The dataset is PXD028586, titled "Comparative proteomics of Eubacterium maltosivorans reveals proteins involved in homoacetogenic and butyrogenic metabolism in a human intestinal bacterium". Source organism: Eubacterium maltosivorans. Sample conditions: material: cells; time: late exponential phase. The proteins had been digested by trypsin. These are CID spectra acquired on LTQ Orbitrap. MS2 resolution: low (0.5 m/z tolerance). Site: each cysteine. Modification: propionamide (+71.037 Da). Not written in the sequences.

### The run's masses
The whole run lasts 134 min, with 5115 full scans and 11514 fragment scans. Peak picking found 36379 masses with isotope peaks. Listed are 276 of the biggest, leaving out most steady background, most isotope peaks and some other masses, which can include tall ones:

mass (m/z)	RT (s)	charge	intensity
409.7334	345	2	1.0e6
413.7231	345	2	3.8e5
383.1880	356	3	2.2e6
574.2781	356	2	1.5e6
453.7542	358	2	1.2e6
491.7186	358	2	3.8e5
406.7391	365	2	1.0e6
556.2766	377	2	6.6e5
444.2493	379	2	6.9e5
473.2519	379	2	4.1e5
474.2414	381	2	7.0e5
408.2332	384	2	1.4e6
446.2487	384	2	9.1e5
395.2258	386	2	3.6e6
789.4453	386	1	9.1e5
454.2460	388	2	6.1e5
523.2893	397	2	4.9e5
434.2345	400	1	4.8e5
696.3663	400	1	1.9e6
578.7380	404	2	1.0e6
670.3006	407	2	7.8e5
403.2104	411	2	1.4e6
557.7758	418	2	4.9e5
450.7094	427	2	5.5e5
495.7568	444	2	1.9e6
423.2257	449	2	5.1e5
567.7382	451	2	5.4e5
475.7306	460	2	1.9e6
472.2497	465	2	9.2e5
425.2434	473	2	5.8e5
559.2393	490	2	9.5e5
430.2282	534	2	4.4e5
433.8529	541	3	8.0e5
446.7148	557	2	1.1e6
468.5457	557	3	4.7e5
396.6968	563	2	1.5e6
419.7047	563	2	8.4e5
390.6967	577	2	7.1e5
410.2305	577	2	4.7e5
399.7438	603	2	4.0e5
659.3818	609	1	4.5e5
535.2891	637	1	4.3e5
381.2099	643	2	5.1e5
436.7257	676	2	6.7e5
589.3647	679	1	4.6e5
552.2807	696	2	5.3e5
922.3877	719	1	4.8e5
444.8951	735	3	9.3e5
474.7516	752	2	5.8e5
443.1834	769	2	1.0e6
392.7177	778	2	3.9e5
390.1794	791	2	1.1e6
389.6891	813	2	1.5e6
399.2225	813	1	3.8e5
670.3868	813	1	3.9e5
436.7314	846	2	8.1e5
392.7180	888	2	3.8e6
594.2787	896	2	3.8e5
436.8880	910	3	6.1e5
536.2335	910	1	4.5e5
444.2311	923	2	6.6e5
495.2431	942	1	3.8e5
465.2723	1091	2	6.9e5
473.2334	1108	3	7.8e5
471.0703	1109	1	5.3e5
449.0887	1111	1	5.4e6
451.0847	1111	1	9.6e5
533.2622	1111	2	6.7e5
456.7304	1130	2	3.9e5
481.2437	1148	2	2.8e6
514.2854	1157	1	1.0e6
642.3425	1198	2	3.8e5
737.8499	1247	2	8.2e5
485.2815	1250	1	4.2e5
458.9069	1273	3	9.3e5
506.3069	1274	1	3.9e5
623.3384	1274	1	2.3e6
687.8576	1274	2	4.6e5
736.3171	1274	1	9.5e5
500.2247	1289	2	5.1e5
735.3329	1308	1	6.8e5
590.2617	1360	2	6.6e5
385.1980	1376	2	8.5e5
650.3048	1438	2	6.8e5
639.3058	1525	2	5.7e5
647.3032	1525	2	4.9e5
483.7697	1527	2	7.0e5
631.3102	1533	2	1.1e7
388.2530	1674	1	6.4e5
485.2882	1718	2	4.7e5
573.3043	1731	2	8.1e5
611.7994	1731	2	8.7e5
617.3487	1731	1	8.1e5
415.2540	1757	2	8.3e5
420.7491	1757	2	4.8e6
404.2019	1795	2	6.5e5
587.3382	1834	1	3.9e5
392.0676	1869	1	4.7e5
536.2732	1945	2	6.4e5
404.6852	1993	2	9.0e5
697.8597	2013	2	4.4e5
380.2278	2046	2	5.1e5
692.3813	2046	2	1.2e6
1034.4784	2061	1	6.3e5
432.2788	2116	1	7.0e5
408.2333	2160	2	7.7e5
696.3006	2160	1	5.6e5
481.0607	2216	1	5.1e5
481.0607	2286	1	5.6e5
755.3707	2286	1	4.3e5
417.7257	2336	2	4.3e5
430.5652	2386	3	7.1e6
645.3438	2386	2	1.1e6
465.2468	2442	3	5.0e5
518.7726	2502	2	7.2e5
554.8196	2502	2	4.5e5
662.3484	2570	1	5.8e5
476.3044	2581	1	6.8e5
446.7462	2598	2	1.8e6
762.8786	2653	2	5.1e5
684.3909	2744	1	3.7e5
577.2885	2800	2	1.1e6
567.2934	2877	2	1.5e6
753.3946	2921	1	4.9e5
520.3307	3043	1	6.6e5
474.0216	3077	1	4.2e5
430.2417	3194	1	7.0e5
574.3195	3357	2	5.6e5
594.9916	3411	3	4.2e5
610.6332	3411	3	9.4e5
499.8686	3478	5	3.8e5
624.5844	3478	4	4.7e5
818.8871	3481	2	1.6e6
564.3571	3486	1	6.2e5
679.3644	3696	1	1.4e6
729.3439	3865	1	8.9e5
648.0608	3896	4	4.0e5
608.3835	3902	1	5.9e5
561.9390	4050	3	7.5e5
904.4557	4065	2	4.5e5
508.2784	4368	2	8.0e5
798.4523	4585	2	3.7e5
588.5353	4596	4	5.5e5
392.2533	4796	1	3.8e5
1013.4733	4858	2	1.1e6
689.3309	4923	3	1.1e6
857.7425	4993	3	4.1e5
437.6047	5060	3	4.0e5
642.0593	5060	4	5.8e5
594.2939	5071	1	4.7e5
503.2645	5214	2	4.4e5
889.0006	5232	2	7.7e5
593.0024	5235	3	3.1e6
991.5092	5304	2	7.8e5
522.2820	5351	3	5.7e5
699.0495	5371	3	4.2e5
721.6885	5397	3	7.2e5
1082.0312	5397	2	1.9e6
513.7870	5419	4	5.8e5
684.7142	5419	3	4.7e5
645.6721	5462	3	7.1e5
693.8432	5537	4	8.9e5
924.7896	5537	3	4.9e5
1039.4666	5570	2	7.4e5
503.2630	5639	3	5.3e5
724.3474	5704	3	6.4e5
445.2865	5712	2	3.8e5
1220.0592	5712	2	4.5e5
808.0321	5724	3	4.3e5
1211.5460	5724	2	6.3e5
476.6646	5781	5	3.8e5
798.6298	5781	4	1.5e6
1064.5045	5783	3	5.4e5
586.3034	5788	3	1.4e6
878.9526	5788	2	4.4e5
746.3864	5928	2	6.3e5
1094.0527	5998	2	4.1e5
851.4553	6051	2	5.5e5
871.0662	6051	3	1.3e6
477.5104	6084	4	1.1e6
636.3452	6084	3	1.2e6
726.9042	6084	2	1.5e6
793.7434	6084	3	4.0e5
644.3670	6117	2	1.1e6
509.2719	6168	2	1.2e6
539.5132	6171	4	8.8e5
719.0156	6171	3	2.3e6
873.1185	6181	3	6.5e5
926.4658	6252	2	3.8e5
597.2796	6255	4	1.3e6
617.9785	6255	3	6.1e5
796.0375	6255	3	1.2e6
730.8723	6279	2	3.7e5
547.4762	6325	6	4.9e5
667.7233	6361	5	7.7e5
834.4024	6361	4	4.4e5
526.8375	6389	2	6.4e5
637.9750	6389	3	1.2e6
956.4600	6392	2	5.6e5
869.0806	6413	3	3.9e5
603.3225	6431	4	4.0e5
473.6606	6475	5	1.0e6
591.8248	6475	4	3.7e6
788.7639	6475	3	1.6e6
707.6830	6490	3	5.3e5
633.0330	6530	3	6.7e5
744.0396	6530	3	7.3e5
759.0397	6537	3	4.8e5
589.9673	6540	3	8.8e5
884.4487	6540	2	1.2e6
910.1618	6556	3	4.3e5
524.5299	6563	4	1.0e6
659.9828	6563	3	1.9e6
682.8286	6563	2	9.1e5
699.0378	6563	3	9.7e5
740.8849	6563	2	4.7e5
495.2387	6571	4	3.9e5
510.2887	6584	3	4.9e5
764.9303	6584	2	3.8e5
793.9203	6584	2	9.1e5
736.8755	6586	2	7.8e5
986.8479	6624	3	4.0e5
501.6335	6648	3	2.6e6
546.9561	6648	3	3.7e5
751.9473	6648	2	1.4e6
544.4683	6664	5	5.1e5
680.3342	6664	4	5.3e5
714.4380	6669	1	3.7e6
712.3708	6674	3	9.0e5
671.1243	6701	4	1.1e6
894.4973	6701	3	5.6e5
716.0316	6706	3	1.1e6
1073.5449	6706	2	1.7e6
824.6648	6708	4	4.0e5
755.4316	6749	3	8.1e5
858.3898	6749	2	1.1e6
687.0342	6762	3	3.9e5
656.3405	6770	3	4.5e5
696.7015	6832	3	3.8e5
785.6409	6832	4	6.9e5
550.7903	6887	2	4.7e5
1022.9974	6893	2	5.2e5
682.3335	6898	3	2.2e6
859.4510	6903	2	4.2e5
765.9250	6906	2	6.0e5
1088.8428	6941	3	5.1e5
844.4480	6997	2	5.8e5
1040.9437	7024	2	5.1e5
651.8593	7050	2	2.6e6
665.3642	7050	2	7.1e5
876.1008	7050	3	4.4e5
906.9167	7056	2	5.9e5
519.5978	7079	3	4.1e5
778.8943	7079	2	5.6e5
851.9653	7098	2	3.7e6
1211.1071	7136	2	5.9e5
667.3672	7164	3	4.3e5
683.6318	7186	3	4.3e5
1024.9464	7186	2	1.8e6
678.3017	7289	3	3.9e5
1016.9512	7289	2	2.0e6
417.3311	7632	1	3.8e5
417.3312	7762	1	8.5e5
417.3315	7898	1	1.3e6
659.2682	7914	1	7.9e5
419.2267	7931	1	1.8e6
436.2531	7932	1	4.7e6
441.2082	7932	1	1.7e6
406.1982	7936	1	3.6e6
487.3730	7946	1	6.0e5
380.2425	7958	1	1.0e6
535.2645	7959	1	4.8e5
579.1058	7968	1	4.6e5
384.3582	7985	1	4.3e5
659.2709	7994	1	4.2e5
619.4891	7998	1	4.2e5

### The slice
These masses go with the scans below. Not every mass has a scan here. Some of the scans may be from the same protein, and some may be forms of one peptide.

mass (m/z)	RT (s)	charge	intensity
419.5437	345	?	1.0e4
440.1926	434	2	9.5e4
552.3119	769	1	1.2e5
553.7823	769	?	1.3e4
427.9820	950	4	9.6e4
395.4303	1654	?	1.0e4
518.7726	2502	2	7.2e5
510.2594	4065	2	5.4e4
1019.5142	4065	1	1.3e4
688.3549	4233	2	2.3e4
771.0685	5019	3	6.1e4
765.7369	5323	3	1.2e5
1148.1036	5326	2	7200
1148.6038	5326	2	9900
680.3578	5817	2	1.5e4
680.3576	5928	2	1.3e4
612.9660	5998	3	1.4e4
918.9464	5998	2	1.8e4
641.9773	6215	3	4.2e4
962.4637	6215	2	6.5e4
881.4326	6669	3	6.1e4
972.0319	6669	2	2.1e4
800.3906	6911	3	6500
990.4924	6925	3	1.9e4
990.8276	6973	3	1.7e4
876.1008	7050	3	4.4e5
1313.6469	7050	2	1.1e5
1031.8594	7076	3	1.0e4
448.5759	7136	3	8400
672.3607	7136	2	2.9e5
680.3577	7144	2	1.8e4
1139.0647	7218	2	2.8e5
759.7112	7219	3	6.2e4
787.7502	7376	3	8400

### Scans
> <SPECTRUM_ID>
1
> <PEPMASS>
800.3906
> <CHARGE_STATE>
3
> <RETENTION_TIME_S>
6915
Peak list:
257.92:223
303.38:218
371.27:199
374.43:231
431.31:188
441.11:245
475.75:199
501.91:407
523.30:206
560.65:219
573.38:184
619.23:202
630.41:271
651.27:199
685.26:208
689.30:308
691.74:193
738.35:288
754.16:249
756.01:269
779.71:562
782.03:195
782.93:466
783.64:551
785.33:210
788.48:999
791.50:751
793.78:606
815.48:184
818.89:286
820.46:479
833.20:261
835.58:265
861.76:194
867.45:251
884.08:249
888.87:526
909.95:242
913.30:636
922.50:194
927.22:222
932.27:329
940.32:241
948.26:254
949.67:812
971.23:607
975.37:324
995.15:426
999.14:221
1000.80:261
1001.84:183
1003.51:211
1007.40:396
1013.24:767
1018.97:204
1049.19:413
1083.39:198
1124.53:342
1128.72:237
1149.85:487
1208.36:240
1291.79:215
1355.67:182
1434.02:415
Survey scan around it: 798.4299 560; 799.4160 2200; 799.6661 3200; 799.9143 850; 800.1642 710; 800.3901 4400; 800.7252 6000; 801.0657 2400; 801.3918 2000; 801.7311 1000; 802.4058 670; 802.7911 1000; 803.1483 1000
Peptide call: TFVQSESEVAAINMVYGAAGAGAR
Match confidence: 90%
Source protein: 3-methyl-2-oxobutanoate dehydrogenase subunit VorB (CPZ25_019420, A0A4P9CEP2)
Marked peaks:
m/z 303.38: y3
m/z 374.43: y4
m/z 431.31: y5
m/z 573.38: y7
m/z 630.41: y8
m/z 793.78: y9
m/z 779.71: b7
m/z 1007.40: b9
m/z 689.30: b13^2
m/z 949.67: b18^2
m/z 1049.19: b21^2
m/z 1149.85: y23^2 or b11

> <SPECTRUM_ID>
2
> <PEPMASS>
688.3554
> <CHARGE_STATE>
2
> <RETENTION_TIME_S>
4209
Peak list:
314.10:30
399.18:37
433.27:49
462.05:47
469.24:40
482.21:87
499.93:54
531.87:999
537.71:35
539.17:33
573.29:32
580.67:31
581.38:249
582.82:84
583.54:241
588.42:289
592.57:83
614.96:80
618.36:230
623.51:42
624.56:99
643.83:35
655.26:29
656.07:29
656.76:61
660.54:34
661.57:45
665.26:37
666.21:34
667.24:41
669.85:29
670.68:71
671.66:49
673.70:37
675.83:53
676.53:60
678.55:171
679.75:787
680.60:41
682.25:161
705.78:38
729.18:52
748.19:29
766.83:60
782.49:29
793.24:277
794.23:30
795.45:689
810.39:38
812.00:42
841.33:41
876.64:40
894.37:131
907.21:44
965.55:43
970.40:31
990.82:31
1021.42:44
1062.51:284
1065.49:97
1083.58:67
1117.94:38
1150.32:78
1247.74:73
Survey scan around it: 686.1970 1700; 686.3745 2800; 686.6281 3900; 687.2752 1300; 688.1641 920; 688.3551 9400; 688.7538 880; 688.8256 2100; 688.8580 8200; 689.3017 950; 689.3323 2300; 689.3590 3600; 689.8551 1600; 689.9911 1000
Peptide call: AELPAVIVNM(ox)M(ox)R
Match confidence: 99%
Source protein: 3-methyl-2-oxobutanoate dehydrogenase subunit VorB (CPZ25_019420, A0A4P9CEP2)
Marked peaks:
m/z 469.24: y3
m/z 682.25: y5
m/z 795.45: y6
m/z 894.37: y7
m/z 965.55: y8
m/z 1062.51: y9
m/z 531.87: y9^2
m/z 588.42: y10^2
m/z 314.10: b3
m/z 482.21: b5
m/z 581.38: b6
m/z 793.24: b8
m/z 665.26: y5-17
m/z 679.75: p-18^2
m/z 794.23: b8 M+1

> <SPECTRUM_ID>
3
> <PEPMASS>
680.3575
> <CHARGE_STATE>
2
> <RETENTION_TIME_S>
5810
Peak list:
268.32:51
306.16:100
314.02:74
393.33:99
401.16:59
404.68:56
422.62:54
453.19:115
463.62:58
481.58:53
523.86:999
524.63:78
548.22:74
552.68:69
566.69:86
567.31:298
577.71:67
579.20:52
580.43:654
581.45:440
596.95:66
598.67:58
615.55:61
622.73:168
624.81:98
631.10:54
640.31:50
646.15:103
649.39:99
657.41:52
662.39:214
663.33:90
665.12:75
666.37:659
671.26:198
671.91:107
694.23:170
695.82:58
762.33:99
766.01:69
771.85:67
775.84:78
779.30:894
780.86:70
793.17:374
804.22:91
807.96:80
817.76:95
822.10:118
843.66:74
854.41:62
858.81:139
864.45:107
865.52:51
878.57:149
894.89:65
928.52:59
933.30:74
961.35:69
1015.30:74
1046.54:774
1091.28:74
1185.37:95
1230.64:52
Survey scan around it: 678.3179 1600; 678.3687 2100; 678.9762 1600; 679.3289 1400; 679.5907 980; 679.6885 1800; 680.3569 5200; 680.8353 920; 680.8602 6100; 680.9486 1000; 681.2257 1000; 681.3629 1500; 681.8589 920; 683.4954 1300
Compared with scan 2, this peptide measures about 16.00 Da lighter. Recurring here: scan 2's b3. Moved by the same mass: scan 2's y3 to 453.19, y5 to 666.37, y6 to 779.30, y7 to 878.57, y9 to 1046.54.
Peptide call: AELPAVIVNM(ox)MR
Match confidence: 85%
Could also be: AELPAVIVNMM(ox)R 10%
Source protein: 3-methyl-2-oxobutanoate dehydrogenase subunit VorB (CPZ25_019420, A0A4P9CEP2)
Marked peaks (best match):
m/z 306.16: y2
m/z 453.19: y3
m/z 567.31: y4
m/z 666.37: y5
m/z 779.30: y6
m/z 878.57: y7
m/z 1046.54: y9
m/z 523.86: y9^2
m/z 580.43: y10^2
m/z 314.02: b3
m/z 694.23: b7
m/z 1185.37: b11
m/z 649.39: y5-17
m/z 762.33: y6-17
m/z 393.33: b4-18
m/z 671.26: p-18^2

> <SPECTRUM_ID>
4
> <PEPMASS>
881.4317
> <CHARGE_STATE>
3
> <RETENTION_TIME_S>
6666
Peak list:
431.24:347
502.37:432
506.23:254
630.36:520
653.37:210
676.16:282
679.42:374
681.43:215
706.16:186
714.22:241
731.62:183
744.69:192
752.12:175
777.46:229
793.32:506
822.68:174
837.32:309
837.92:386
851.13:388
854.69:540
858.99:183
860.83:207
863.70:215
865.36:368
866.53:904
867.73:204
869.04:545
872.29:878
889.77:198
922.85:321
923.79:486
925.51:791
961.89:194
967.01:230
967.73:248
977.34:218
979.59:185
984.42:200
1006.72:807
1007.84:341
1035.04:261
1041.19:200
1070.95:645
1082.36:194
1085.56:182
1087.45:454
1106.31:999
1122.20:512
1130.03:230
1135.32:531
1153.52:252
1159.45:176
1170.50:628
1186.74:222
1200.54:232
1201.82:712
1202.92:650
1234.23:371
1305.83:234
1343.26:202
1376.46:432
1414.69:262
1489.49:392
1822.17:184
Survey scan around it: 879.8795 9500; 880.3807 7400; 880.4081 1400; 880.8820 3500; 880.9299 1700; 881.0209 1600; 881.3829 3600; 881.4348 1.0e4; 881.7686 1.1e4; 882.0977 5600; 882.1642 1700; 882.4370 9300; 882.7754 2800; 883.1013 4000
Compared with scan 1, this peptide measures about 243.12 Da heavier. Recurring here: scan 1's y5, y8 and y9. Moved by the same mass, divided by the ion's charge: scan 1's b18^2 to 1070.95 (b21^2 here), b21^2 to 1170.50 (b24^2 here).
Peptide call: IGGTFVQSESEVAAINM(ox)VYGAAGAGAR
Match confidence: 90%
Source protein: 3-methyl-2-oxobutanoate dehydrogenase subunit VorB (CPZ25_019420, A0A4P9CEP2)
Marked peaks:
m/z 431.24: y5
m/z 502.37: y6
m/z 630.36: y8
m/z 793.32: y9
m/z 1153.52: y12
m/z 653.37: b13^2
m/z 1376.46: b14
m/z 1489.49: b15
m/z 925.51: b18^2
m/z 1006.72: b19^2
m/z 1070.95: b21^2
m/z 1106.31: b22^2
m/z 1170.50: b24^2
m/z 1135.32: b11 or b23^2
m/z 1234.23: b26^2 or b12

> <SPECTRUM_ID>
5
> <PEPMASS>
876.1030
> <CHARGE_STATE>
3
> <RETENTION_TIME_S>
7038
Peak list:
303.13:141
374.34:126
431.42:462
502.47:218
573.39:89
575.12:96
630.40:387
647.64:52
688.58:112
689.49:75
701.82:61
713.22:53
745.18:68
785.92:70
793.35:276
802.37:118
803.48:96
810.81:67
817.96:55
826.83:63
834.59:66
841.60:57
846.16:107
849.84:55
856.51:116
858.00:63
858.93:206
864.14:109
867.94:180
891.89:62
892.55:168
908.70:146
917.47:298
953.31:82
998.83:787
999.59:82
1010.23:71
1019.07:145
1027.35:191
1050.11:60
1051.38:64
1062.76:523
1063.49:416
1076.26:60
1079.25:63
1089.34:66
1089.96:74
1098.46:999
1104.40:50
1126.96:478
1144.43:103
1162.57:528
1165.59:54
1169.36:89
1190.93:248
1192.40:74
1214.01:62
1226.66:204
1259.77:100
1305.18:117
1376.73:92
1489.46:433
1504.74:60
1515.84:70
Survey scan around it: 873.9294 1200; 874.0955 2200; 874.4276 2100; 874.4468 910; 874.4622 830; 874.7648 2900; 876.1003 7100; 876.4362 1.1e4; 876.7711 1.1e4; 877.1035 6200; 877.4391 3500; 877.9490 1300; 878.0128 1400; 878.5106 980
Against scan 4, the neutral mass is about 15.99 Da lighter. Recurring here: that scan's b14, y5, y6, y8 and y9. Moved by the same mass, divided by the ion's charge: that scan's b18^2 to 917.47, b19^2 to 998.83, b21^2 to 1062.76, b22^2 to 1098.46, b24^2 to 1162.57.
Peptide call: IGGTFVQSESEVAAINMVYGAAGAGAR
Match confidence: 99%
Source protein: 3-methyl-2-oxobutanoate dehydrogenase subunit VorB (CPZ25_019420, A0A4P9CEP2)
Marked peaks:
m/z 303.13: y3
m/z 374.34: y4
m/z 431.42: y5
m/z 502.47: y6
m/z 573.39: y7
m/z 630.40: y8
m/z 793.35: y9
m/z 892.55: y10
m/z 1076.26: y22^2
m/z 1376.73: b14
m/z 867.94: b17^2
m/z 917.47: b18^2
m/z 998.83: b19^2
m/z 1062.76: b21^2
m/z 1098.46: b22^2
m/z 1126.96: b23^2
m/z 1162.57: b24^2
m/z 1226.66: b26^2
m/z 858.93: b17-18^2
m/z 908.70: b18-18^2

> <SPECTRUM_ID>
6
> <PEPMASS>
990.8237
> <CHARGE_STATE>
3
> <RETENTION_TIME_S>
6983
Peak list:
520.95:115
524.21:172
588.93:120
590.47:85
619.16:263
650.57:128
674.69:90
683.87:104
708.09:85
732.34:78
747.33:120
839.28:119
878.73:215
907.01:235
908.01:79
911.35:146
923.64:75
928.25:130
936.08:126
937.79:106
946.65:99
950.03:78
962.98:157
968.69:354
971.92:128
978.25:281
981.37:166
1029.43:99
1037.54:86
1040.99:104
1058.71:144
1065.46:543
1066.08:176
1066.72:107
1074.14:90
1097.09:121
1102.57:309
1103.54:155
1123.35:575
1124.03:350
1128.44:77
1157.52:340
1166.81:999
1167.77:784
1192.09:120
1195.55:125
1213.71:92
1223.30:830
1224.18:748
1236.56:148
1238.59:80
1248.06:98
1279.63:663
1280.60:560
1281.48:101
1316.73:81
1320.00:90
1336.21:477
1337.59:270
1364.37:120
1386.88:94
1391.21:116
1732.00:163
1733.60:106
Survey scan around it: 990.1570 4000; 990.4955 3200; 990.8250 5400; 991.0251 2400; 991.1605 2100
Peptide call: TPVIILSDGM(ox)IGQMMEPVEFNYRPSK at M+2
Match confidence: 95%
Source protein: 3-methyl-2-oxobutanoate dehydrogenase subunit VorB (CPZ25_019420, A0A4P9CEP2)
Marked peaks:
m/z 650.57: y5
m/z 911.35: y7
m/z 520.95: y8^2
m/z 1236.56: y10
m/z 878.73: y14^2
m/z 907.01: y15^2
m/z 1065.46: y18^2
m/z 1123.35: y19^2
m/z 1166.81: y20^2
m/z 1223.30: y21^2
m/z 1279.63: y22^2
m/z 1336.21: y23^2
m/z 524.21: b5
m/z 1213.71: b12
m/z 1029.43: b19^2
m/z 1320.00: b23^2
m/z 747.33: y6-17
m/z 1157.52: y20-18^2
m/z 1195.55: b12-18
m/z 1128.44: a11

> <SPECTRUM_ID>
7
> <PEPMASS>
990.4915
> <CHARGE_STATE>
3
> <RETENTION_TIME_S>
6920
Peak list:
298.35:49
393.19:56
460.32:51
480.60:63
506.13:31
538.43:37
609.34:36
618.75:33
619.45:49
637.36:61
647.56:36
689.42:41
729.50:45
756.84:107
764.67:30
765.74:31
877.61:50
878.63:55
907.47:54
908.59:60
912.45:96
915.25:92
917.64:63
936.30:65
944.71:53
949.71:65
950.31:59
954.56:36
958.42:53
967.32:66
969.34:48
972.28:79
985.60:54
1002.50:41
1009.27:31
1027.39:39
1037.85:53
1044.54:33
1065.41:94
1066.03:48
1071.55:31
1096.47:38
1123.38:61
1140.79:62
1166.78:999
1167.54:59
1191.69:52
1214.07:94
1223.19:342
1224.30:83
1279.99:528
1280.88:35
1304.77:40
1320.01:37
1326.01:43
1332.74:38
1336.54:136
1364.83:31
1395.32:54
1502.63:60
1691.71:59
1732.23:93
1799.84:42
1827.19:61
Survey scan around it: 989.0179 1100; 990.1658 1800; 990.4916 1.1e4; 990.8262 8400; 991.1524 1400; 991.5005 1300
Peptide call: TPVIILSDGMIGQ(deam)MM(ox)EPVEFNYRPSK
Match confidence: 50%
Could also be: TPVIILSDGMIGQMM(ox)EPVEFNYRPSK at M+1 20%; TPVIILSDGMIGQMM(ox)EPVEFN(deam)YRPSK 15%
Source protein: 3-methyl-2-oxobutanoate dehydrogenase subunit VorB (CPZ25_019420, A0A4P9CEP2)
Marked peaks (best match):
m/z 756.84: y12^2
m/z 915.25: y15^2
m/z 972.28: y16^2
m/z 1066.03: y18^2
m/z 1166.78: y20^2
m/z 1223.19: y21^2
m/z 1279.99: y22^2
m/z 1336.54: y23^2
m/z 298.35: b3
m/z 637.36: b6
m/z 1027.39: b10
m/z 1140.79: b11
m/z 729.50: b14^2
m/z 393.19: b4-18

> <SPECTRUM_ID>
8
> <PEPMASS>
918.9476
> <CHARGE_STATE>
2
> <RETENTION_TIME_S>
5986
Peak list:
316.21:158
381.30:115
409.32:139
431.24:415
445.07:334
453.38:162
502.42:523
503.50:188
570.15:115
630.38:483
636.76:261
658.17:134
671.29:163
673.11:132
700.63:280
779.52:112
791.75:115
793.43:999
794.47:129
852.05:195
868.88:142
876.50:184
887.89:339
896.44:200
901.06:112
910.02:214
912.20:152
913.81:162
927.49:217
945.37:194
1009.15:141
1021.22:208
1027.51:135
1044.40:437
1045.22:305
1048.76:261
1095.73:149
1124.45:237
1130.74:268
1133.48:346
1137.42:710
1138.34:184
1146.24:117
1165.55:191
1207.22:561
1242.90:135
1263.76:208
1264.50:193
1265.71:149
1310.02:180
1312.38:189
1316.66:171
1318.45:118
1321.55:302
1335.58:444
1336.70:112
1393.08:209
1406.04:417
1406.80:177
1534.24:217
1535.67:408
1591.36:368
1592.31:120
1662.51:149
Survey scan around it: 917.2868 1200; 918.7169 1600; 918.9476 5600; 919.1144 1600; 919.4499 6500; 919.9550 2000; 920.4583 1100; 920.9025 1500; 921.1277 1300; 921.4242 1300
Compared with scan 1, the neutral mass is about 562.27 Da lighter. Shared peaks include scan 1's y5, y8 and y9. Shifted by that mass: that scan's b9 to 445.07 (b4 here).
Peptide call: ESEVAAINMVYGAAGAGAR
Match confidence: 99%
Source protein: 3-methyl-2-oxobutanoate dehydrogenase subunit VorB (CPZ25_019420, A0A4P9CEP2)
Marked peaks:
m/z 431.24: y5
m/z 502.42: y6
m/z 630.38: y8
m/z 793.43: y9
m/z 1137.42: y12
m/z 1321.55: y14
m/z 445.07: b4
m/z 945.37: b9
m/z 1044.40: b10
m/z 1264.50: b12
m/z 1335.58: b13
m/z 1662.51: b18
m/z 927.49: b9-18
m/z 1027.51: b10-17
m/z 1318.45: b13-17
m/z 910.02: p-18^2
m/z 503.50: y6 M+1
m/z 794.47: y9 M+1
m/z 1045.22: b10 M+1
m/z 1138.34: y12 M+1
m/z 1336.70: b13 M+1

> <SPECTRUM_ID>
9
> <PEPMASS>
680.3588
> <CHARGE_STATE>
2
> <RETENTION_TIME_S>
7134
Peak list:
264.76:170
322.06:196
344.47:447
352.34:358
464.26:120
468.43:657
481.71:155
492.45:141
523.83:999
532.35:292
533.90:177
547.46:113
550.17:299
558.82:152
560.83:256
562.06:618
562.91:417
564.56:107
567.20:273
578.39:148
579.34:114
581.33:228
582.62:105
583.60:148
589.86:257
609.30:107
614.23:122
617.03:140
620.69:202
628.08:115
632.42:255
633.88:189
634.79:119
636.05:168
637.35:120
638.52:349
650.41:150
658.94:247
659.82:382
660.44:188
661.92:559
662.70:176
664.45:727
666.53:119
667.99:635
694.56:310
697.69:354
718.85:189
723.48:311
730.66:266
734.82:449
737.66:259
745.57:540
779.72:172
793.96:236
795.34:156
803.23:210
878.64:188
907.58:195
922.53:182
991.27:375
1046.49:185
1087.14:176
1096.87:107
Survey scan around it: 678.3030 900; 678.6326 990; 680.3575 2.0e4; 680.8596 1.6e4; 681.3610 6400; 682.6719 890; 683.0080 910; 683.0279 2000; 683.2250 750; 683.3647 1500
The same precursor as scan 3, but 22 min later. A modification may sit on another residue here, which would move the fragments between the two sites. Shared peaks include that scan's b7, y4, y7, y9 and y9^2.
Peptide call: AELPAVIVNMM(ox)R
Match confidence: 75%
Could also be: AELPAVIVNM(ox)MR 25%
Source protein: 3-methyl-2-oxobutanoate dehydrogenase subunit VorB (CPZ25_019420, A0A4P9CEP2)
Marked peaks (best match):
m/z 322.06: y2
m/z 567.20: y4
m/z 878.64: y7
m/z 1046.49: y9
m/z 523.83: y9^2
m/z 581.33: b6
m/z 694.56: b7
m/z 907.58: b9
m/z 550.17: y4-17
m/z 464.26: b5-18

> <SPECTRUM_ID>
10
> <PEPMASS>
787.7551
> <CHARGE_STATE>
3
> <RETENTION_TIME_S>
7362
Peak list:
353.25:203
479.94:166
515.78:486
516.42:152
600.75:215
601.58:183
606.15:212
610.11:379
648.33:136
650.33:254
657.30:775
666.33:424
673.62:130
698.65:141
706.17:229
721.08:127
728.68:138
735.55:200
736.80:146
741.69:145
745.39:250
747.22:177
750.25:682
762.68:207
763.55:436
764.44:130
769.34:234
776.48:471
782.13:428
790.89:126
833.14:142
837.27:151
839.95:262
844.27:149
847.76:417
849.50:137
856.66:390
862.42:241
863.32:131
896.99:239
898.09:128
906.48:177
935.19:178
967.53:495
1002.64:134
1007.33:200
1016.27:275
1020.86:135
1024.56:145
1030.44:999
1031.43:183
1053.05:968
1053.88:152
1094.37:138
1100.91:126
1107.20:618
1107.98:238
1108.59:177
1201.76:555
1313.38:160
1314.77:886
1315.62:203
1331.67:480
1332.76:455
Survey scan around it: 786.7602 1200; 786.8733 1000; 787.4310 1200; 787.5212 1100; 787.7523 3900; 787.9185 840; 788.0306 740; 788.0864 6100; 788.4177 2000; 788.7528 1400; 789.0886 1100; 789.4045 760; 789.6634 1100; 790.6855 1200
Peptide call: QEGIGYITRAELPAVIVNMMR
Match confidence: 99%
Source protein: 3-methyl-2-oxobutanoate dehydrogenase subunit VorB (CPZ25_019420, A0A4P9CEP2)
Marked peaks:
m/z 650.33: y5
m/z 763.55: y6
m/z 1030.44: y9
m/z 515.78: y9^2
m/z 967.53: y17^2
m/z 1024.56: y18^2
m/z 1053.05: y19^2
m/z 648.33: b6
m/z 610.11: b11^2
m/z 1331.67: b12
m/z 666.33: b12^2
m/z 856.66: b16^2
m/z 906.48: b17^2
m/z 1094.37: b20^2
m/z 600.75: b11-18^2
m/z 657.30: b12-18^2
m/z 790.89: b15-18^2
m/z 896.99: b17-18^2
m/z 745.39: y6-18 or y20^3
m/z 750.25: b14^2 or y13^2
m/z 862.42: y7 or b8
m/z 782.13: p-18^3
m/z 764.44: y6 M+1
m/z 1031.43: y9 M+1
m/z 1332.76: b12 M+1

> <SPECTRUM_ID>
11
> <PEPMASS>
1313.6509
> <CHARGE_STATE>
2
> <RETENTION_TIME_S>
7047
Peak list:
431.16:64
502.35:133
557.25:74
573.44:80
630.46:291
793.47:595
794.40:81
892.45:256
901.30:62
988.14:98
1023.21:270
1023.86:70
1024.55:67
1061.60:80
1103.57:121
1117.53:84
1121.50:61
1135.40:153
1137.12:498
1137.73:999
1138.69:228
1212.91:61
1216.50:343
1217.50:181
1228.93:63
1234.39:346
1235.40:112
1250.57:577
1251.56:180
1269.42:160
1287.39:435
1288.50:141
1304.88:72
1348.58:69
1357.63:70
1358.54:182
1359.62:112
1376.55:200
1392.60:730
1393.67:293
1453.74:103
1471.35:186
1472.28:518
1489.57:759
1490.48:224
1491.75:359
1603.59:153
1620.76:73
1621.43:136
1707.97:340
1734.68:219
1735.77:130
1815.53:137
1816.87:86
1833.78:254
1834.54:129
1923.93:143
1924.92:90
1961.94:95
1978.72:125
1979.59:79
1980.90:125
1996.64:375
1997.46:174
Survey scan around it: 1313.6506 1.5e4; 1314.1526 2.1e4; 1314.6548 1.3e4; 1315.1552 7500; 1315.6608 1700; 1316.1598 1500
The same neutral mass as scan 5, at another charge and at about the same time. Shared peaks include that scan's b14, y5, y6, y7, y8, y9 and y10.
Peptide call: IGGTFVQSESEVAAINMVYGAAGAGAR
Match confidence: 99%
Source protein: 3-methyl-2-oxobutanoate dehydrogenase subunit VorB (CPZ25_019420, A0A4P9CEP2)
Marked peaks:
m/z 431.16: y5
m/z 502.35: y6
m/z 573.44: y7
m/z 630.46: y8
m/z 793.47: y9
m/z 892.45: y10
m/z 1023.21: y11
m/z 1137.73: y12
m/z 1250.57: y13
m/z 1392.60: y15
m/z 1491.75: y16
m/z 1620.76: y17
m/z 1707.97: y18
m/z 1923.93: y20
m/z 1228.93: y25^2
m/z 1135.40: b11
m/z 1234.39: b12
m/z 1376.55: b14
m/z 1489.57: b15
m/z 1603.59: b16
m/z 1734.68: b17
m/z 1833.78: b18
m/z 1996.64: b19
m/z 557.25: b6-18
m/z 901.30: b9-18
m/z 1117.53: b11-18
m/z 1216.50: b12-18
m/z 1287.39: b13-18
m/z 1358.54: b14-18
m/z 1816.87: b18-17
m/z 1978.72: b19-18
m/z 1348.58: a14
m/z 794.40: y9 M+1
m/z 1138.69: y12 M+1
m/z 1235.40: b12 M+1
m/z 1251.56: y13 M+1
m/z 1393.67: y15 M+1
m/z 1490.48: b15 M+1
m/z 1735.77: b17 M+1
m/z 1924.92: y20 M+1
m/z 1979.59: b19-18 M+1
m/z 1997.46: b19 M+1

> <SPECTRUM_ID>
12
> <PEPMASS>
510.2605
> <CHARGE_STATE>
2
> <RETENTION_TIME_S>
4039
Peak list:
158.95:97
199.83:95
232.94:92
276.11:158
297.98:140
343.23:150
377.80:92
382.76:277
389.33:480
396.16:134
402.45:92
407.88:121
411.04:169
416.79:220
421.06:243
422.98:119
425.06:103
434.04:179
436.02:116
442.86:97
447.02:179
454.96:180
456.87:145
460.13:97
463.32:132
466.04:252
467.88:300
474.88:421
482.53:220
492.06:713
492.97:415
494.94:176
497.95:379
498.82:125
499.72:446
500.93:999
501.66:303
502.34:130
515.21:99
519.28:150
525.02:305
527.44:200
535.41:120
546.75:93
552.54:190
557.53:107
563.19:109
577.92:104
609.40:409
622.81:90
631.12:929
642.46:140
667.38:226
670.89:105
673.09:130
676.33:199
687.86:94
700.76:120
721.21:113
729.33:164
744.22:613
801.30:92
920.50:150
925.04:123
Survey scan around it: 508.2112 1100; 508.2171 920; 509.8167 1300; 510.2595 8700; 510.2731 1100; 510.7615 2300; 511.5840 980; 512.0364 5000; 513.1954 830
Peptide call: (pyro)-QEGIGYITR
Match confidence: 95%
Source protein: 3-methyl-2-oxobutanoate dehydrogenase subunit VorB (CPZ25_019420, A0A4P9CEP2)
Marked peaks:
m/z 276.11: y2
m/z 389.33: y3
m/z 609.40: y5
m/z 454.96: y8^2
m/z 297.98: b3
m/z 411.04: b4
m/z 631.12: b6
m/z 744.22: b7
m/z 500.93: p-18^2

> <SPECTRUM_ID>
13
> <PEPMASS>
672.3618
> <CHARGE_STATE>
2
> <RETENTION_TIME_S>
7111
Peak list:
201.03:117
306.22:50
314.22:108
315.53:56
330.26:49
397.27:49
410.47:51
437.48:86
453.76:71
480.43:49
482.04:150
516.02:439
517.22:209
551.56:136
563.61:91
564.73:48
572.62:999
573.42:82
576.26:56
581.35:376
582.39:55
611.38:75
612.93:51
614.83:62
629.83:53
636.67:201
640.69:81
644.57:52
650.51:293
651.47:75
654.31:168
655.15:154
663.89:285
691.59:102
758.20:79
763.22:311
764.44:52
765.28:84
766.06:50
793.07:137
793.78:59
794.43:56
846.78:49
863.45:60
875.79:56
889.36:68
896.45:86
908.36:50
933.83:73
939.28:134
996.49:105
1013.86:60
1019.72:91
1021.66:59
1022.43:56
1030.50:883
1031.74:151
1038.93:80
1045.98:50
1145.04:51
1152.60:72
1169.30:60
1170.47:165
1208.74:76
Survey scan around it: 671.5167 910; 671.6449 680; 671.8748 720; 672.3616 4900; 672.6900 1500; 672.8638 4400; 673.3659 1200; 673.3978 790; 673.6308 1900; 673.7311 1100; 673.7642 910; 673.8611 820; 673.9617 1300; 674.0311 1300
Compared with scan 3, this peptide measures about 15.99 Da lighter. Recurring here: that scan's b3 and y2. Moved by the same mass, divided by the ion's charge: scan 3's y3 to 437.48, y5 to 650.51, y6 to 763.22, y9 to 1030.50, y9^2 to 516.02.
Peptide call: AELPAVIVNMMR
Match confidence: 99%
Source protein: 3-methyl-2-oxobutanoate dehydrogenase subunit VorB (CPZ25_019420, A0A4P9CEP2)
Marked peaks:
m/z 306.22: y2
m/z 437.48: y3
m/z 650.51: y5
m/z 763.22: y6
m/z 1030.50: y9
m/z 516.02: y9^2
m/z 572.62: y10^2
m/z 201.03: b2
m/z 314.22: b3
m/z 482.04: b5
m/z 581.35: b6
m/z 889.36: b9-18
m/z 1021.66: b10-17
m/z 1152.60: b11-17
m/z 582.39: b6 M+1
m/z 651.47: y5 M+1

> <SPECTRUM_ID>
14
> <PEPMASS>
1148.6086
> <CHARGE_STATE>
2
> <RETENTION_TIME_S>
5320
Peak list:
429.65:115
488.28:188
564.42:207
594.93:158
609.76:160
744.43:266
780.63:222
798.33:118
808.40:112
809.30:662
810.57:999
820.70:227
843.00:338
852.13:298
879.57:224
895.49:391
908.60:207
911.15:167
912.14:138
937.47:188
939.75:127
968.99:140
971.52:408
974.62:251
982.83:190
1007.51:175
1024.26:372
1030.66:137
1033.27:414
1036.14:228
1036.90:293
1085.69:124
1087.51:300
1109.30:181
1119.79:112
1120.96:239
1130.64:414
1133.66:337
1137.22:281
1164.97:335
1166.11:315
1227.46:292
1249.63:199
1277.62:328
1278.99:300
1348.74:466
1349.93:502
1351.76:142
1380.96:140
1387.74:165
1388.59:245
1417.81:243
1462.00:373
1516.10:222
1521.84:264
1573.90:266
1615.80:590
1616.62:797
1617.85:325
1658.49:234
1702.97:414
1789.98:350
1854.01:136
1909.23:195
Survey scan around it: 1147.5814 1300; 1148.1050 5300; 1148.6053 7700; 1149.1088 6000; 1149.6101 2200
Peptide call: VMTSSSSPGIALKQEGIGYITR at M+1
Match confidence: 99%
Source protein: 3-methyl-2-oxobutanoate dehydrogenase subunit VorB (CPZ25_019420, A0A4P9CEP2)
Marked peaks:
m/z 908.60: y8
m/z 1277.62: y11
m/z 1348.74: y12
m/z 1462.00: y13
m/z 1615.80: y15
m/z 808.40: y15^2
m/z 1702.97: y16
m/z 852.13: y16^2
m/z 1789.98: y17
m/z 895.49: y17^2
m/z 982.83: y19^2
m/z 1033.27: y20^2
m/z 1387.74: b14
m/z 1573.90: b16
m/z 488.28: b5-18

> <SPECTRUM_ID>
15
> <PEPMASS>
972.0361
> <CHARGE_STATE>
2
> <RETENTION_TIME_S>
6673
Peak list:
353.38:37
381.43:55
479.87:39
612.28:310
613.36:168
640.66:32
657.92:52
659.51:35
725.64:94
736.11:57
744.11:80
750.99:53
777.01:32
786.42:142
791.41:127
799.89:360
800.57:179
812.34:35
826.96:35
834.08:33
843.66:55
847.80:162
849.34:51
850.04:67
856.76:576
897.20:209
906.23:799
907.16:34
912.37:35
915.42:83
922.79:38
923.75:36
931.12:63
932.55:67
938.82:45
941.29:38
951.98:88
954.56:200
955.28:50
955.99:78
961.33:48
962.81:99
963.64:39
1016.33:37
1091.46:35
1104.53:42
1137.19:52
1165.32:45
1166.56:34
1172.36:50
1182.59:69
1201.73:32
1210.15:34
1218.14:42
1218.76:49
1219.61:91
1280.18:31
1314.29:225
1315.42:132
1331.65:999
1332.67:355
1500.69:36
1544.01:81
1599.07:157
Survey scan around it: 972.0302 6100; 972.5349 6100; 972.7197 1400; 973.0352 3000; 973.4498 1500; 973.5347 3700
Against scan 10, this peptide measures about 418.19 Da lighter. Shared peaks include scan 10's b12, b16^2 and b17^2. Shifted by that mass, divided by the ion's charge: scan 10's y9 to 612.28 (y6 here), y19^2 to 843.66 (y16^2 here).
Peptide call: QEGIGYITRAELPAVIVN
Match confidence: 85%
Source protein: 3-methyl-2-oxobutanoate dehydrogenase subunit VorB (CPZ25_019420, A0A4P9CEP2)
Marked peaks:
m/z 612.28: y6
m/z 725.64: y7
m/z 1182.59: y11
m/z 843.66: y16^2
m/z 1218.76: b11
m/z 1331.65: b12
m/z 1599.07: b15
m/z 799.89: b15^2
m/z 856.76: b16^2
m/z 906.23: b17^2
m/z 897.20: b17-18^2
m/z 962.81: p-18^2
m/z 1332.67: b12 M+1

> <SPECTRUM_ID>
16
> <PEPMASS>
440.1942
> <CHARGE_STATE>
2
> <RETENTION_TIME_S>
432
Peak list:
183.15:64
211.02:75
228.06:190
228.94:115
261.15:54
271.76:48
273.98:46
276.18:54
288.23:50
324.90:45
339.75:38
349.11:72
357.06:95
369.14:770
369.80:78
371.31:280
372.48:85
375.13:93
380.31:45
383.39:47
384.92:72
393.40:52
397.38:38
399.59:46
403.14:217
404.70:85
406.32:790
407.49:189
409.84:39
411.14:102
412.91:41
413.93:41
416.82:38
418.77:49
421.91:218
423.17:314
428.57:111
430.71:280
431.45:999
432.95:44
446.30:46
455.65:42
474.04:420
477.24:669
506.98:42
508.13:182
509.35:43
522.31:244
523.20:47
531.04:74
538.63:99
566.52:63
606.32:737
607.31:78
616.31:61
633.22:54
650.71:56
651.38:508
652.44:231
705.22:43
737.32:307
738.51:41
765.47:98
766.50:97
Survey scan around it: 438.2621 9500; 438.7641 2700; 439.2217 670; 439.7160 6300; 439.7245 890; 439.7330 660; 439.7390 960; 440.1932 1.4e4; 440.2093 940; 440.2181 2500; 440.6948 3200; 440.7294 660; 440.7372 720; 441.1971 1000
Peptide call: AAMEAGCR
Match confidence: 99%
Source protein: 3-methyl-2-oxobutanoate dehydrogenase subunit VorB (CPZ25_019420, A0A4P9CEP2)
Marked peaks:
m/z 349.11: y2
m/z 406.32: y3
m/z 477.24: y4
m/z 606.32: y5
m/z 737.32: y6
m/z 369.14: y6^2
m/z 404.70: y7^2
m/z 403.14: b4
m/z 705.22: b7
m/z 375.13: a4
m/z 431.45: p-18^2
m/z 407.49: y3 M+1
m/z 607.31: y5 M+1
m/z 738.51: y6 M+1

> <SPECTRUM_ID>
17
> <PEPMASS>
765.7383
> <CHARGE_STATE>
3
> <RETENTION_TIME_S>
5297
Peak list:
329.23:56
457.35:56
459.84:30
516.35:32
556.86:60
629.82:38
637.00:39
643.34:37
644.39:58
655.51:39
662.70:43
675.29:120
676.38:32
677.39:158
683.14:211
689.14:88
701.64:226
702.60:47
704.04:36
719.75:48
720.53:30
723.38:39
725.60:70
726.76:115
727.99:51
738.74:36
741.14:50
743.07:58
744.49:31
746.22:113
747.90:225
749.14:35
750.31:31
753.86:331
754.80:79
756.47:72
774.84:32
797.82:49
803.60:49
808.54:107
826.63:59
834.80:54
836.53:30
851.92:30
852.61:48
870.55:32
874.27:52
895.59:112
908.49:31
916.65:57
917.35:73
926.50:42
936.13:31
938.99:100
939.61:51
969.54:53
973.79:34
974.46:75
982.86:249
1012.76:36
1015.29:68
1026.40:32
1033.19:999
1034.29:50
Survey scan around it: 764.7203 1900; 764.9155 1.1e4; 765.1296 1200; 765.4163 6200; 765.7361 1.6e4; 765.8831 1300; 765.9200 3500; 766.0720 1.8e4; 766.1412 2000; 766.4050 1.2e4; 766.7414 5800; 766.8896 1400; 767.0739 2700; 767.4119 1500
Peptide call: VMTSSSSPGIALKQEGIGYITR
Match confidence: 90%
Source protein: 3-methyl-2-oxobutanoate dehydrogenase subunit VorB (CPZ25_019420, A0A4P9CEP2)
Marked peaks:
m/z 908.49: y8
m/z 675.29: y12^2
m/z 808.54: y15^2
m/z 895.59: y17^2
m/z 938.99: y18^2
m/z 982.86: y19^2
m/z 1033.19: y20^2
m/z 689.14: y20^3
m/z 683.14: y20-18^3

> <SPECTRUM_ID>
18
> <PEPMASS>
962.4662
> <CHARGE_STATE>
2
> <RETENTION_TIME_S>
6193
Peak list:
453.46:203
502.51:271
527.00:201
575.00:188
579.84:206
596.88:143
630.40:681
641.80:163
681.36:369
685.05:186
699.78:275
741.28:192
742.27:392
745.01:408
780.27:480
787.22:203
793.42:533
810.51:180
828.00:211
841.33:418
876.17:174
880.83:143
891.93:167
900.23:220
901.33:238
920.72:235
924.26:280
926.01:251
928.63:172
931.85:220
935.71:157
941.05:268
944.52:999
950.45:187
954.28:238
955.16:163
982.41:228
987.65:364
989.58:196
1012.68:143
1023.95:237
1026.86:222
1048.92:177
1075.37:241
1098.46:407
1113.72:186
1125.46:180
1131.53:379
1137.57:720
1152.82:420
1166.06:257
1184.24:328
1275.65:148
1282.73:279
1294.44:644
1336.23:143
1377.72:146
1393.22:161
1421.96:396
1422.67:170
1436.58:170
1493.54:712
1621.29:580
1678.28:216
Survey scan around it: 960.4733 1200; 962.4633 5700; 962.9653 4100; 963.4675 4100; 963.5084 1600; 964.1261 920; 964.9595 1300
Against scan 8, the neutral mass is about 87.04 Da heavier. The peaks in common include scan 8's y6, y8, y9 and y12. Shifted by that mass: scan 8's b10 to 1131.53 (b11 here), b13 to 1422.67 (b14 here).
Peptide call: SESEVAAINMVYGAAGAGAR
Match confidence: 85%
Source protein: 3-methyl-2-oxobutanoate dehydrogenase subunit VorB (CPZ25_019420, A0A4P9CEP2)
Marked peaks:
m/z 502.51: y6
m/z 630.40: y8
m/z 793.42: y9
m/z 1137.57: y12
m/z 787.22: b8
m/z 901.33: b9
m/z 1131.53: b11
m/z 1294.44: b12
m/z 1422.67: b14
m/z 1493.54: b15
m/z 954.28: p-17^2

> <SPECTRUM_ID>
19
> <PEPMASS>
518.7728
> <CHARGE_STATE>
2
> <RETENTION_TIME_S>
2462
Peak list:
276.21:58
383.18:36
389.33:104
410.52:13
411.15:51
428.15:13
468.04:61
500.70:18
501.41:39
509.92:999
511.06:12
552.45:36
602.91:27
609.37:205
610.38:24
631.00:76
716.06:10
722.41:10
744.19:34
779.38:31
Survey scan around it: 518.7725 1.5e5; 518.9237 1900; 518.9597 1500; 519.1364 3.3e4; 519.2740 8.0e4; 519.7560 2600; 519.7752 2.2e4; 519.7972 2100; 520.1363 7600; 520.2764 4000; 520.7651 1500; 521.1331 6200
Against scan 12, the neutral mass is about 17.02 Da heavier. The peaks in common include that scan's y2, y3 and y5. Shifted by that mass: that scan's b4 to 428.15.
Peptide call: QEGIGYITR
Match confidence: 99%
Source protein: 3-methyl-2-oxobutanoate dehydrogenase subunit VorB (CPZ25_019420, A0A4P9CEP2)
Marked peaks:
m/z 276.21: y2
m/z 389.33: y3
m/z 552.45: y4
m/z 609.37: y5
m/z 779.38: y7
m/z 428.15: b4
m/z 411.15: b4-17
m/z 509.92: p-18^2
m/z 610.38: y5 M+1

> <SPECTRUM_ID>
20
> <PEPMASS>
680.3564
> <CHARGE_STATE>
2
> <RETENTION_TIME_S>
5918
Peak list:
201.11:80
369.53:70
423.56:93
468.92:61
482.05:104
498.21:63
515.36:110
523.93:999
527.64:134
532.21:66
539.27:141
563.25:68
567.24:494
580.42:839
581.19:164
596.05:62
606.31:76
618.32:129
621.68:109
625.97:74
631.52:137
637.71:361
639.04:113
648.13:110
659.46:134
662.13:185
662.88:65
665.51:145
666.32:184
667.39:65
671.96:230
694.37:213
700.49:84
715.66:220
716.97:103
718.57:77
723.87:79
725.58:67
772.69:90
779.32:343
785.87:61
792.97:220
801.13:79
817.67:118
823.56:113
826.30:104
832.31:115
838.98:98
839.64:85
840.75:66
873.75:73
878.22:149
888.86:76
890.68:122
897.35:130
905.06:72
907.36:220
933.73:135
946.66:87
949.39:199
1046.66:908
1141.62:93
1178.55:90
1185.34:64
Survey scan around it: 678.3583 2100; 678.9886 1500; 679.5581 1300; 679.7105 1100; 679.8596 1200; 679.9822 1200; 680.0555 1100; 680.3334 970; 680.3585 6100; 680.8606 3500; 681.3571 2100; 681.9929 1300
The same precursor as scan 3, but 2 min later. The peaks in common include that scan's b11, y4, y5, y6, y7, y9, y9^2 and y10^2.
Peptide call: AELPAVIVNM(ox)MR
Match confidence: 50%
Could also be: AELPAVIVNMM(ox)R 45%
Source protein: 3-methyl-2-oxobutanoate dehydrogenase subunit VorB (CPZ25_019420, A0A4P9CEP2)
Marked peaks (best match):
m/z 567.24: y4
m/z 666.32: y5
m/z 779.32: y6
m/z 878.22: y7
m/z 949.39: y8
m/z 1046.66: y9
m/z 523.93: y9^2
m/z 580.42: y10^2
m/z 201.11: b2
m/z 482.05: b5
m/z 694.37: b7
m/z 907.36: b9
m/z 1185.34: b11
m/z 648.13: y5-18
m/z 563.25: b6-18
m/z 667.39: y5 M+1

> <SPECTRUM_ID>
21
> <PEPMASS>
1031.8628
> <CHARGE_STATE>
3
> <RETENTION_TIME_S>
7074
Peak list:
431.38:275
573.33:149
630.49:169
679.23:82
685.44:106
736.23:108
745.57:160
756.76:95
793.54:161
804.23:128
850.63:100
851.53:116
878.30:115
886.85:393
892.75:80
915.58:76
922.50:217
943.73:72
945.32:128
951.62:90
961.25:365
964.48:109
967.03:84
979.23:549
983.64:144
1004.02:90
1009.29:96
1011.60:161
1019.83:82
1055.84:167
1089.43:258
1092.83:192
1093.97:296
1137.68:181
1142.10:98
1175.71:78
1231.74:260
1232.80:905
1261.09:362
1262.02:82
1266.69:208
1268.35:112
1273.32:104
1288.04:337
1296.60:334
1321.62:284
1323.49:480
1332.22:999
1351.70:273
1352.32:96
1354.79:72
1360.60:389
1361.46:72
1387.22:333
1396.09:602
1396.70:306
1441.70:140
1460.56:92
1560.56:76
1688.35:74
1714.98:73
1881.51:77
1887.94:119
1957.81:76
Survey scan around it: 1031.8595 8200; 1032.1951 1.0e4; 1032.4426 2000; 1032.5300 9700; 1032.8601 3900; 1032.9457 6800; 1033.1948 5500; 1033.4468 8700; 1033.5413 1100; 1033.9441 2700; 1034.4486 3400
Against scan 11, this peptide measures about 467.28 Da heavier. Recurring here: that scan's y5, y7, y8, y9, y10 and y12.
Peptide call: ELPKIGGTFVQSESEVAAINMVYGAAGAGAR
Match confidence: 99%
Source protein: 3-methyl-2-oxobutanoate dehydrogenase subunit VorB (CPZ25_019420, A0A4P9CEP2)
Marked peaks:
m/z 431.38: y5
m/z 573.33: y7
m/z 630.49: y8
m/z 793.54: y9
m/z 892.75: y10
m/z 1137.68: y12
m/z 951.62: y29^3
m/z 943.73: b9
m/z 851.53: b16^2
m/z 886.85: b17^2
m/z 922.50: b18^2
m/z 979.23: b19^2
m/z 1232.80: b23^2
m/z 1261.09: b24^2
m/z 1296.60: b25^2
m/z 1332.22: b26^2
m/z 1360.60: b27^2
m/z 1396.09: b28^2
m/z 1460.56: b30^2
m/z 878.30: b17-18^2
m/z 1092.83: b21-18^2
m/z 1288.04: b25-18^2
m/z 1323.49: b26-18^2
m/z 1387.22: b28-18^2
m/z 915.58: a9

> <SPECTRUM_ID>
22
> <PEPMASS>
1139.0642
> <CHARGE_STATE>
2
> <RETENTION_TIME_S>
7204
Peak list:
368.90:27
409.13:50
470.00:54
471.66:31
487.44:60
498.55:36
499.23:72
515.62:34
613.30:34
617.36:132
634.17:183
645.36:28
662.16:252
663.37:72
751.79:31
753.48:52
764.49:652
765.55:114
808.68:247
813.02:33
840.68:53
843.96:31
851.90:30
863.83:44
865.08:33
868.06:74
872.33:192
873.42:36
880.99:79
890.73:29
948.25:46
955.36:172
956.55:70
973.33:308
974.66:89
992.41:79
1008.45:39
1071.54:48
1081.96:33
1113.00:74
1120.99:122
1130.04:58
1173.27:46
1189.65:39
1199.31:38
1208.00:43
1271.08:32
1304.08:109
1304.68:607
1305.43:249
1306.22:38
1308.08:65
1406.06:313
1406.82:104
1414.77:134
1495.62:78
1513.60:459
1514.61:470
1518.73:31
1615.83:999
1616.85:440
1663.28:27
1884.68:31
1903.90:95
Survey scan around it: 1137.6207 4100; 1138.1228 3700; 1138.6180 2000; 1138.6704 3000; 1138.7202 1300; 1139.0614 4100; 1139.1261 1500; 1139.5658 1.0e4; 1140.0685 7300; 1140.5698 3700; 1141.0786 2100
Peptide call: FFFGYPITPQSEVPEYLSR
Match confidence: 99%
Source protein: 3-methyl-2-oxobutanoate dehydrogenase subunit VorB (CPZ25_019420, A0A4P9CEP2)
Marked peaks:
m/z 764.49: y6
m/z 992.41: y8
m/z 1304.68: y11
m/z 1406.06: y12
m/z 1518.73: y13
m/z 1615.83: y14
m/z 808.68: y14^2
m/z 499.23: b4
m/z 662.16: b5
m/z 872.33: b7
m/z 973.33: b8
m/z 1414.77: b12
m/z 1513.60: b13
m/z 1189.65: y10-18
m/z 955.36: b8-18
m/z 1495.62: b13-18
m/z 634.17: a5
m/z 1130.04: p-18^2
m/z 765.55: y6 M+1
m/z 873.42: b7 M+1
m/z 956.55: b8-18 M+1
m/z 1514.61: b13 M+1
m/z 1616.85: y14 M+1

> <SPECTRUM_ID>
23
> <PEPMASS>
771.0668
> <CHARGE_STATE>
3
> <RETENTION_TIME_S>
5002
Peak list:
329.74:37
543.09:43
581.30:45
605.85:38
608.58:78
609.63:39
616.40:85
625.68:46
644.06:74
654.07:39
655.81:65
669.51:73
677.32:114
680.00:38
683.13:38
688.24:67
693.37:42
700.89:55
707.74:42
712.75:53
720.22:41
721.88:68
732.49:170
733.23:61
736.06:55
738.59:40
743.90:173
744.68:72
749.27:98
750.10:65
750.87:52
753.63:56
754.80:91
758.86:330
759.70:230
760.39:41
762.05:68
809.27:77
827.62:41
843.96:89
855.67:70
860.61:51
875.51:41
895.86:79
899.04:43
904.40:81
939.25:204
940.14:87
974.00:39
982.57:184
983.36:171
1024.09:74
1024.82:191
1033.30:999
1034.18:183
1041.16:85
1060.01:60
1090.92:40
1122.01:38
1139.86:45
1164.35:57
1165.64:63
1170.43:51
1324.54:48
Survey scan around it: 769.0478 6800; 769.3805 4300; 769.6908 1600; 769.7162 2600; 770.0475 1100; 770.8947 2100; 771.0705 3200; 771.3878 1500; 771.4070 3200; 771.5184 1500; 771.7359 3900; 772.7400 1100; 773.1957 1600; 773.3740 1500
Relative to scan 17, the neutral mass is about 15.99 Da heavier. Shared peaks include scan 17's y18^2, y19^2 and y20^2.
Peptide call: VM(ox)TSSSSPGIALKQEGIGYITR
Match confidence: 90%
Source protein: 3-methyl-2-oxobutanoate dehydrogenase subunit VorB (CPZ25_019420, A0A4P9CEP2)
Marked peaks:
m/z 939.25: y18^2
m/z 982.57: y19^2
m/z 1033.30: y20^2
m/z 758.86: b15-17^2

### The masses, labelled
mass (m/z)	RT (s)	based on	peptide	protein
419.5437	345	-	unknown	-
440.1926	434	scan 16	AAMEAGCR	3-methyl-2-oxobutanoate dehydrogenase subunit VorB (A0A4P9CEP2)
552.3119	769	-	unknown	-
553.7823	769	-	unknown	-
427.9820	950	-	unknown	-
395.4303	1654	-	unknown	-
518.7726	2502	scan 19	QEGIGYITR	3-methyl-2-oxobutanoate dehydrogenase subunit VorB (A0A4P9CEP2)
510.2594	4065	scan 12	(pyro)-QEGIGYITR	3-methyl-2-oxobutanoate dehydrogenase subunit VorB (A0A4P9CEP2)
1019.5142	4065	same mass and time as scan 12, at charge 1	(pyro)-QEGIGYITR	3-methyl-2-oxobutanoate dehydrogenase subunit VorB (A0A4P9CEP2)
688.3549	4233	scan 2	AELPAVIVNM(ox)M(ox)R	3-methyl-2-oxobutanoate dehydrogenase subunit VorB (A0A4P9CEP2)
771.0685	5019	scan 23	VM(ox)TSSSSPGIALKQEGIGYITR	3-methyl-2-oxobutanoate dehydrogenase subunit VorB (A0A4P9CEP2)
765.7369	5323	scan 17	VMTSSSSPGIALKQEGIGYITR	3-methyl-2-oxobutanoate dehydrogenase subunit VorB (A0A4P9CEP2)
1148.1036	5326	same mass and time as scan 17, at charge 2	VMTSSSSPGIALKQEGIGYITR	3-methyl-2-oxobutanoate dehydrogenase subunit VorB (A0A4P9CEP2)
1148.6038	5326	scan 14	VMTSSSSPGIALKQEGIGYITR at M+1	3-methyl-2-oxobutanoate dehydrogenase subunit VorB (A0A4P9CEP2)
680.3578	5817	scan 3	AELPAVIVNM(ox)MR (site uncertain)	3-methyl-2-oxobutanoate dehydrogenase subunit VorB (A0A4P9CEP2)
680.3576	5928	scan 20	AELPAVIVNM(ox)MR (site uncertain)	3-methyl-2-oxobutanoate dehydrogenase subunit VorB (A0A4P9CEP2)
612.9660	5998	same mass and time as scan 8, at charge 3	ESEVAAINMVYGAAGAGAR	3-methyl-2-oxobutanoate dehydrogenase subunit VorB (A0A4P9CEP2)
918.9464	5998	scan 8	ESEVAAINMVYGAAGAGAR	3-methyl-2-oxobutanoate dehydrogenase subunit VorB (A0A4P9CEP2)
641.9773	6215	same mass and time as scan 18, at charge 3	SESEVAAINMVYGAAGAGAR	3-methyl-2-oxobutanoate dehydrogenase subunit VorB (A0A4P9CEP2)
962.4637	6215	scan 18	SESEVAAINMVYGAAGAGAR	3-methyl-2-oxobutanoate dehydrogenase subunit VorB (A0A4P9CEP2)
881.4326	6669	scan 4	IGGTFVQSESEVAAINM(ox)VYGAAGAGAR	3-methyl-2-oxobutanoate dehydrogenase subunit VorB (A0A4P9CEP2)
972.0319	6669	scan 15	QEGIGYITRAELPAVIVN	3-methyl-2-oxobutanoate dehydrogenase subunit VorB (A0A4P9CEP2)
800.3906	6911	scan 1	TFVQSESEVAAINMVYGAAGAGAR	3-methyl-2-oxobutanoate dehydrogenase subunit VorB (A0A4P9CEP2)
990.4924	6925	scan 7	TPVIILSDGMIGQ(deam)MM(ox)EPVEFNYRPSK (uncertain)	3-methyl-2-oxobutanoate dehydrogenase subunit VorB (A0A4P9CEP2)
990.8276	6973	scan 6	TPVIILSDGM(ox)IGQMMEPVEFNYRPSK at M+2	3-methyl-2-oxobutanoate dehydrogenase subunit VorB (A0A4P9CEP2)
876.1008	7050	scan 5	IGGTFVQSESEVAAINMVYGAAGAGAR	3-methyl-2-oxobutanoate dehydrogenase subunit VorB (A0A4P9CEP2)
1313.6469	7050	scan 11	IGGTFVQSESEVAAINMVYGAAGAGAR	3-methyl-2-oxobutanoate dehydrogenase subunit VorB (A0A4P9CEP2)
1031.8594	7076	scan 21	ELPKIGGTFVQSESEVAAINMVYGAAGAGAR	3-methyl-2-oxobutanoate dehydrogenase subunit VorB (A0A4P9CEP2)
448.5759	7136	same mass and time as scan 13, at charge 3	AELPAVIVNMMR	3-methyl-2-oxobutanoate dehydrogenase subunit VorB (A0A4P9CEP2)
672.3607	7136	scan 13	AELPAVIVNMMR	3-methyl-2-oxobutanoate dehydrogenase subunit VorB (A0A4P9CEP2)
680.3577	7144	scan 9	AELPAVIVNMM(ox)R (site uncertain)	3-methyl-2-oxobutanoate dehydrogenase subunit VorB (A0A4P9CEP2)
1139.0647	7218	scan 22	FFFGYPITPQSEVPEYLSR	3-methyl-2-oxobutanoate dehydrogenase subunit VorB (A0A4P9CEP2)
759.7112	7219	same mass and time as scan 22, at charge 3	FFFGYPITPQSEVPEYLSR	3-methyl-2-oxobutanoate dehydrogenase subunit VorB (A0A4P9CEP2)
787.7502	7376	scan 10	QEGIGYITRAELPAVIVNMMR	3-methyl-2-oxobutanoate dehydrogenase subunit VorB (A0A4P9CEP2)

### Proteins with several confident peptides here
- Scans 1, 2, 3, 4, 5, 6, 7, 8, 9, 10, 11, 12, 13, 14, 15, 16, 17, 18, 19, 20, 21, 22 and 23: 13 peptides of 3-methyl-2-oxobutanoate dehydrogenase subunit VorB (CPZ25_019420, A0A4P9CEP2). These scans cover residues 15-106 and 162-187 of its 355 residues.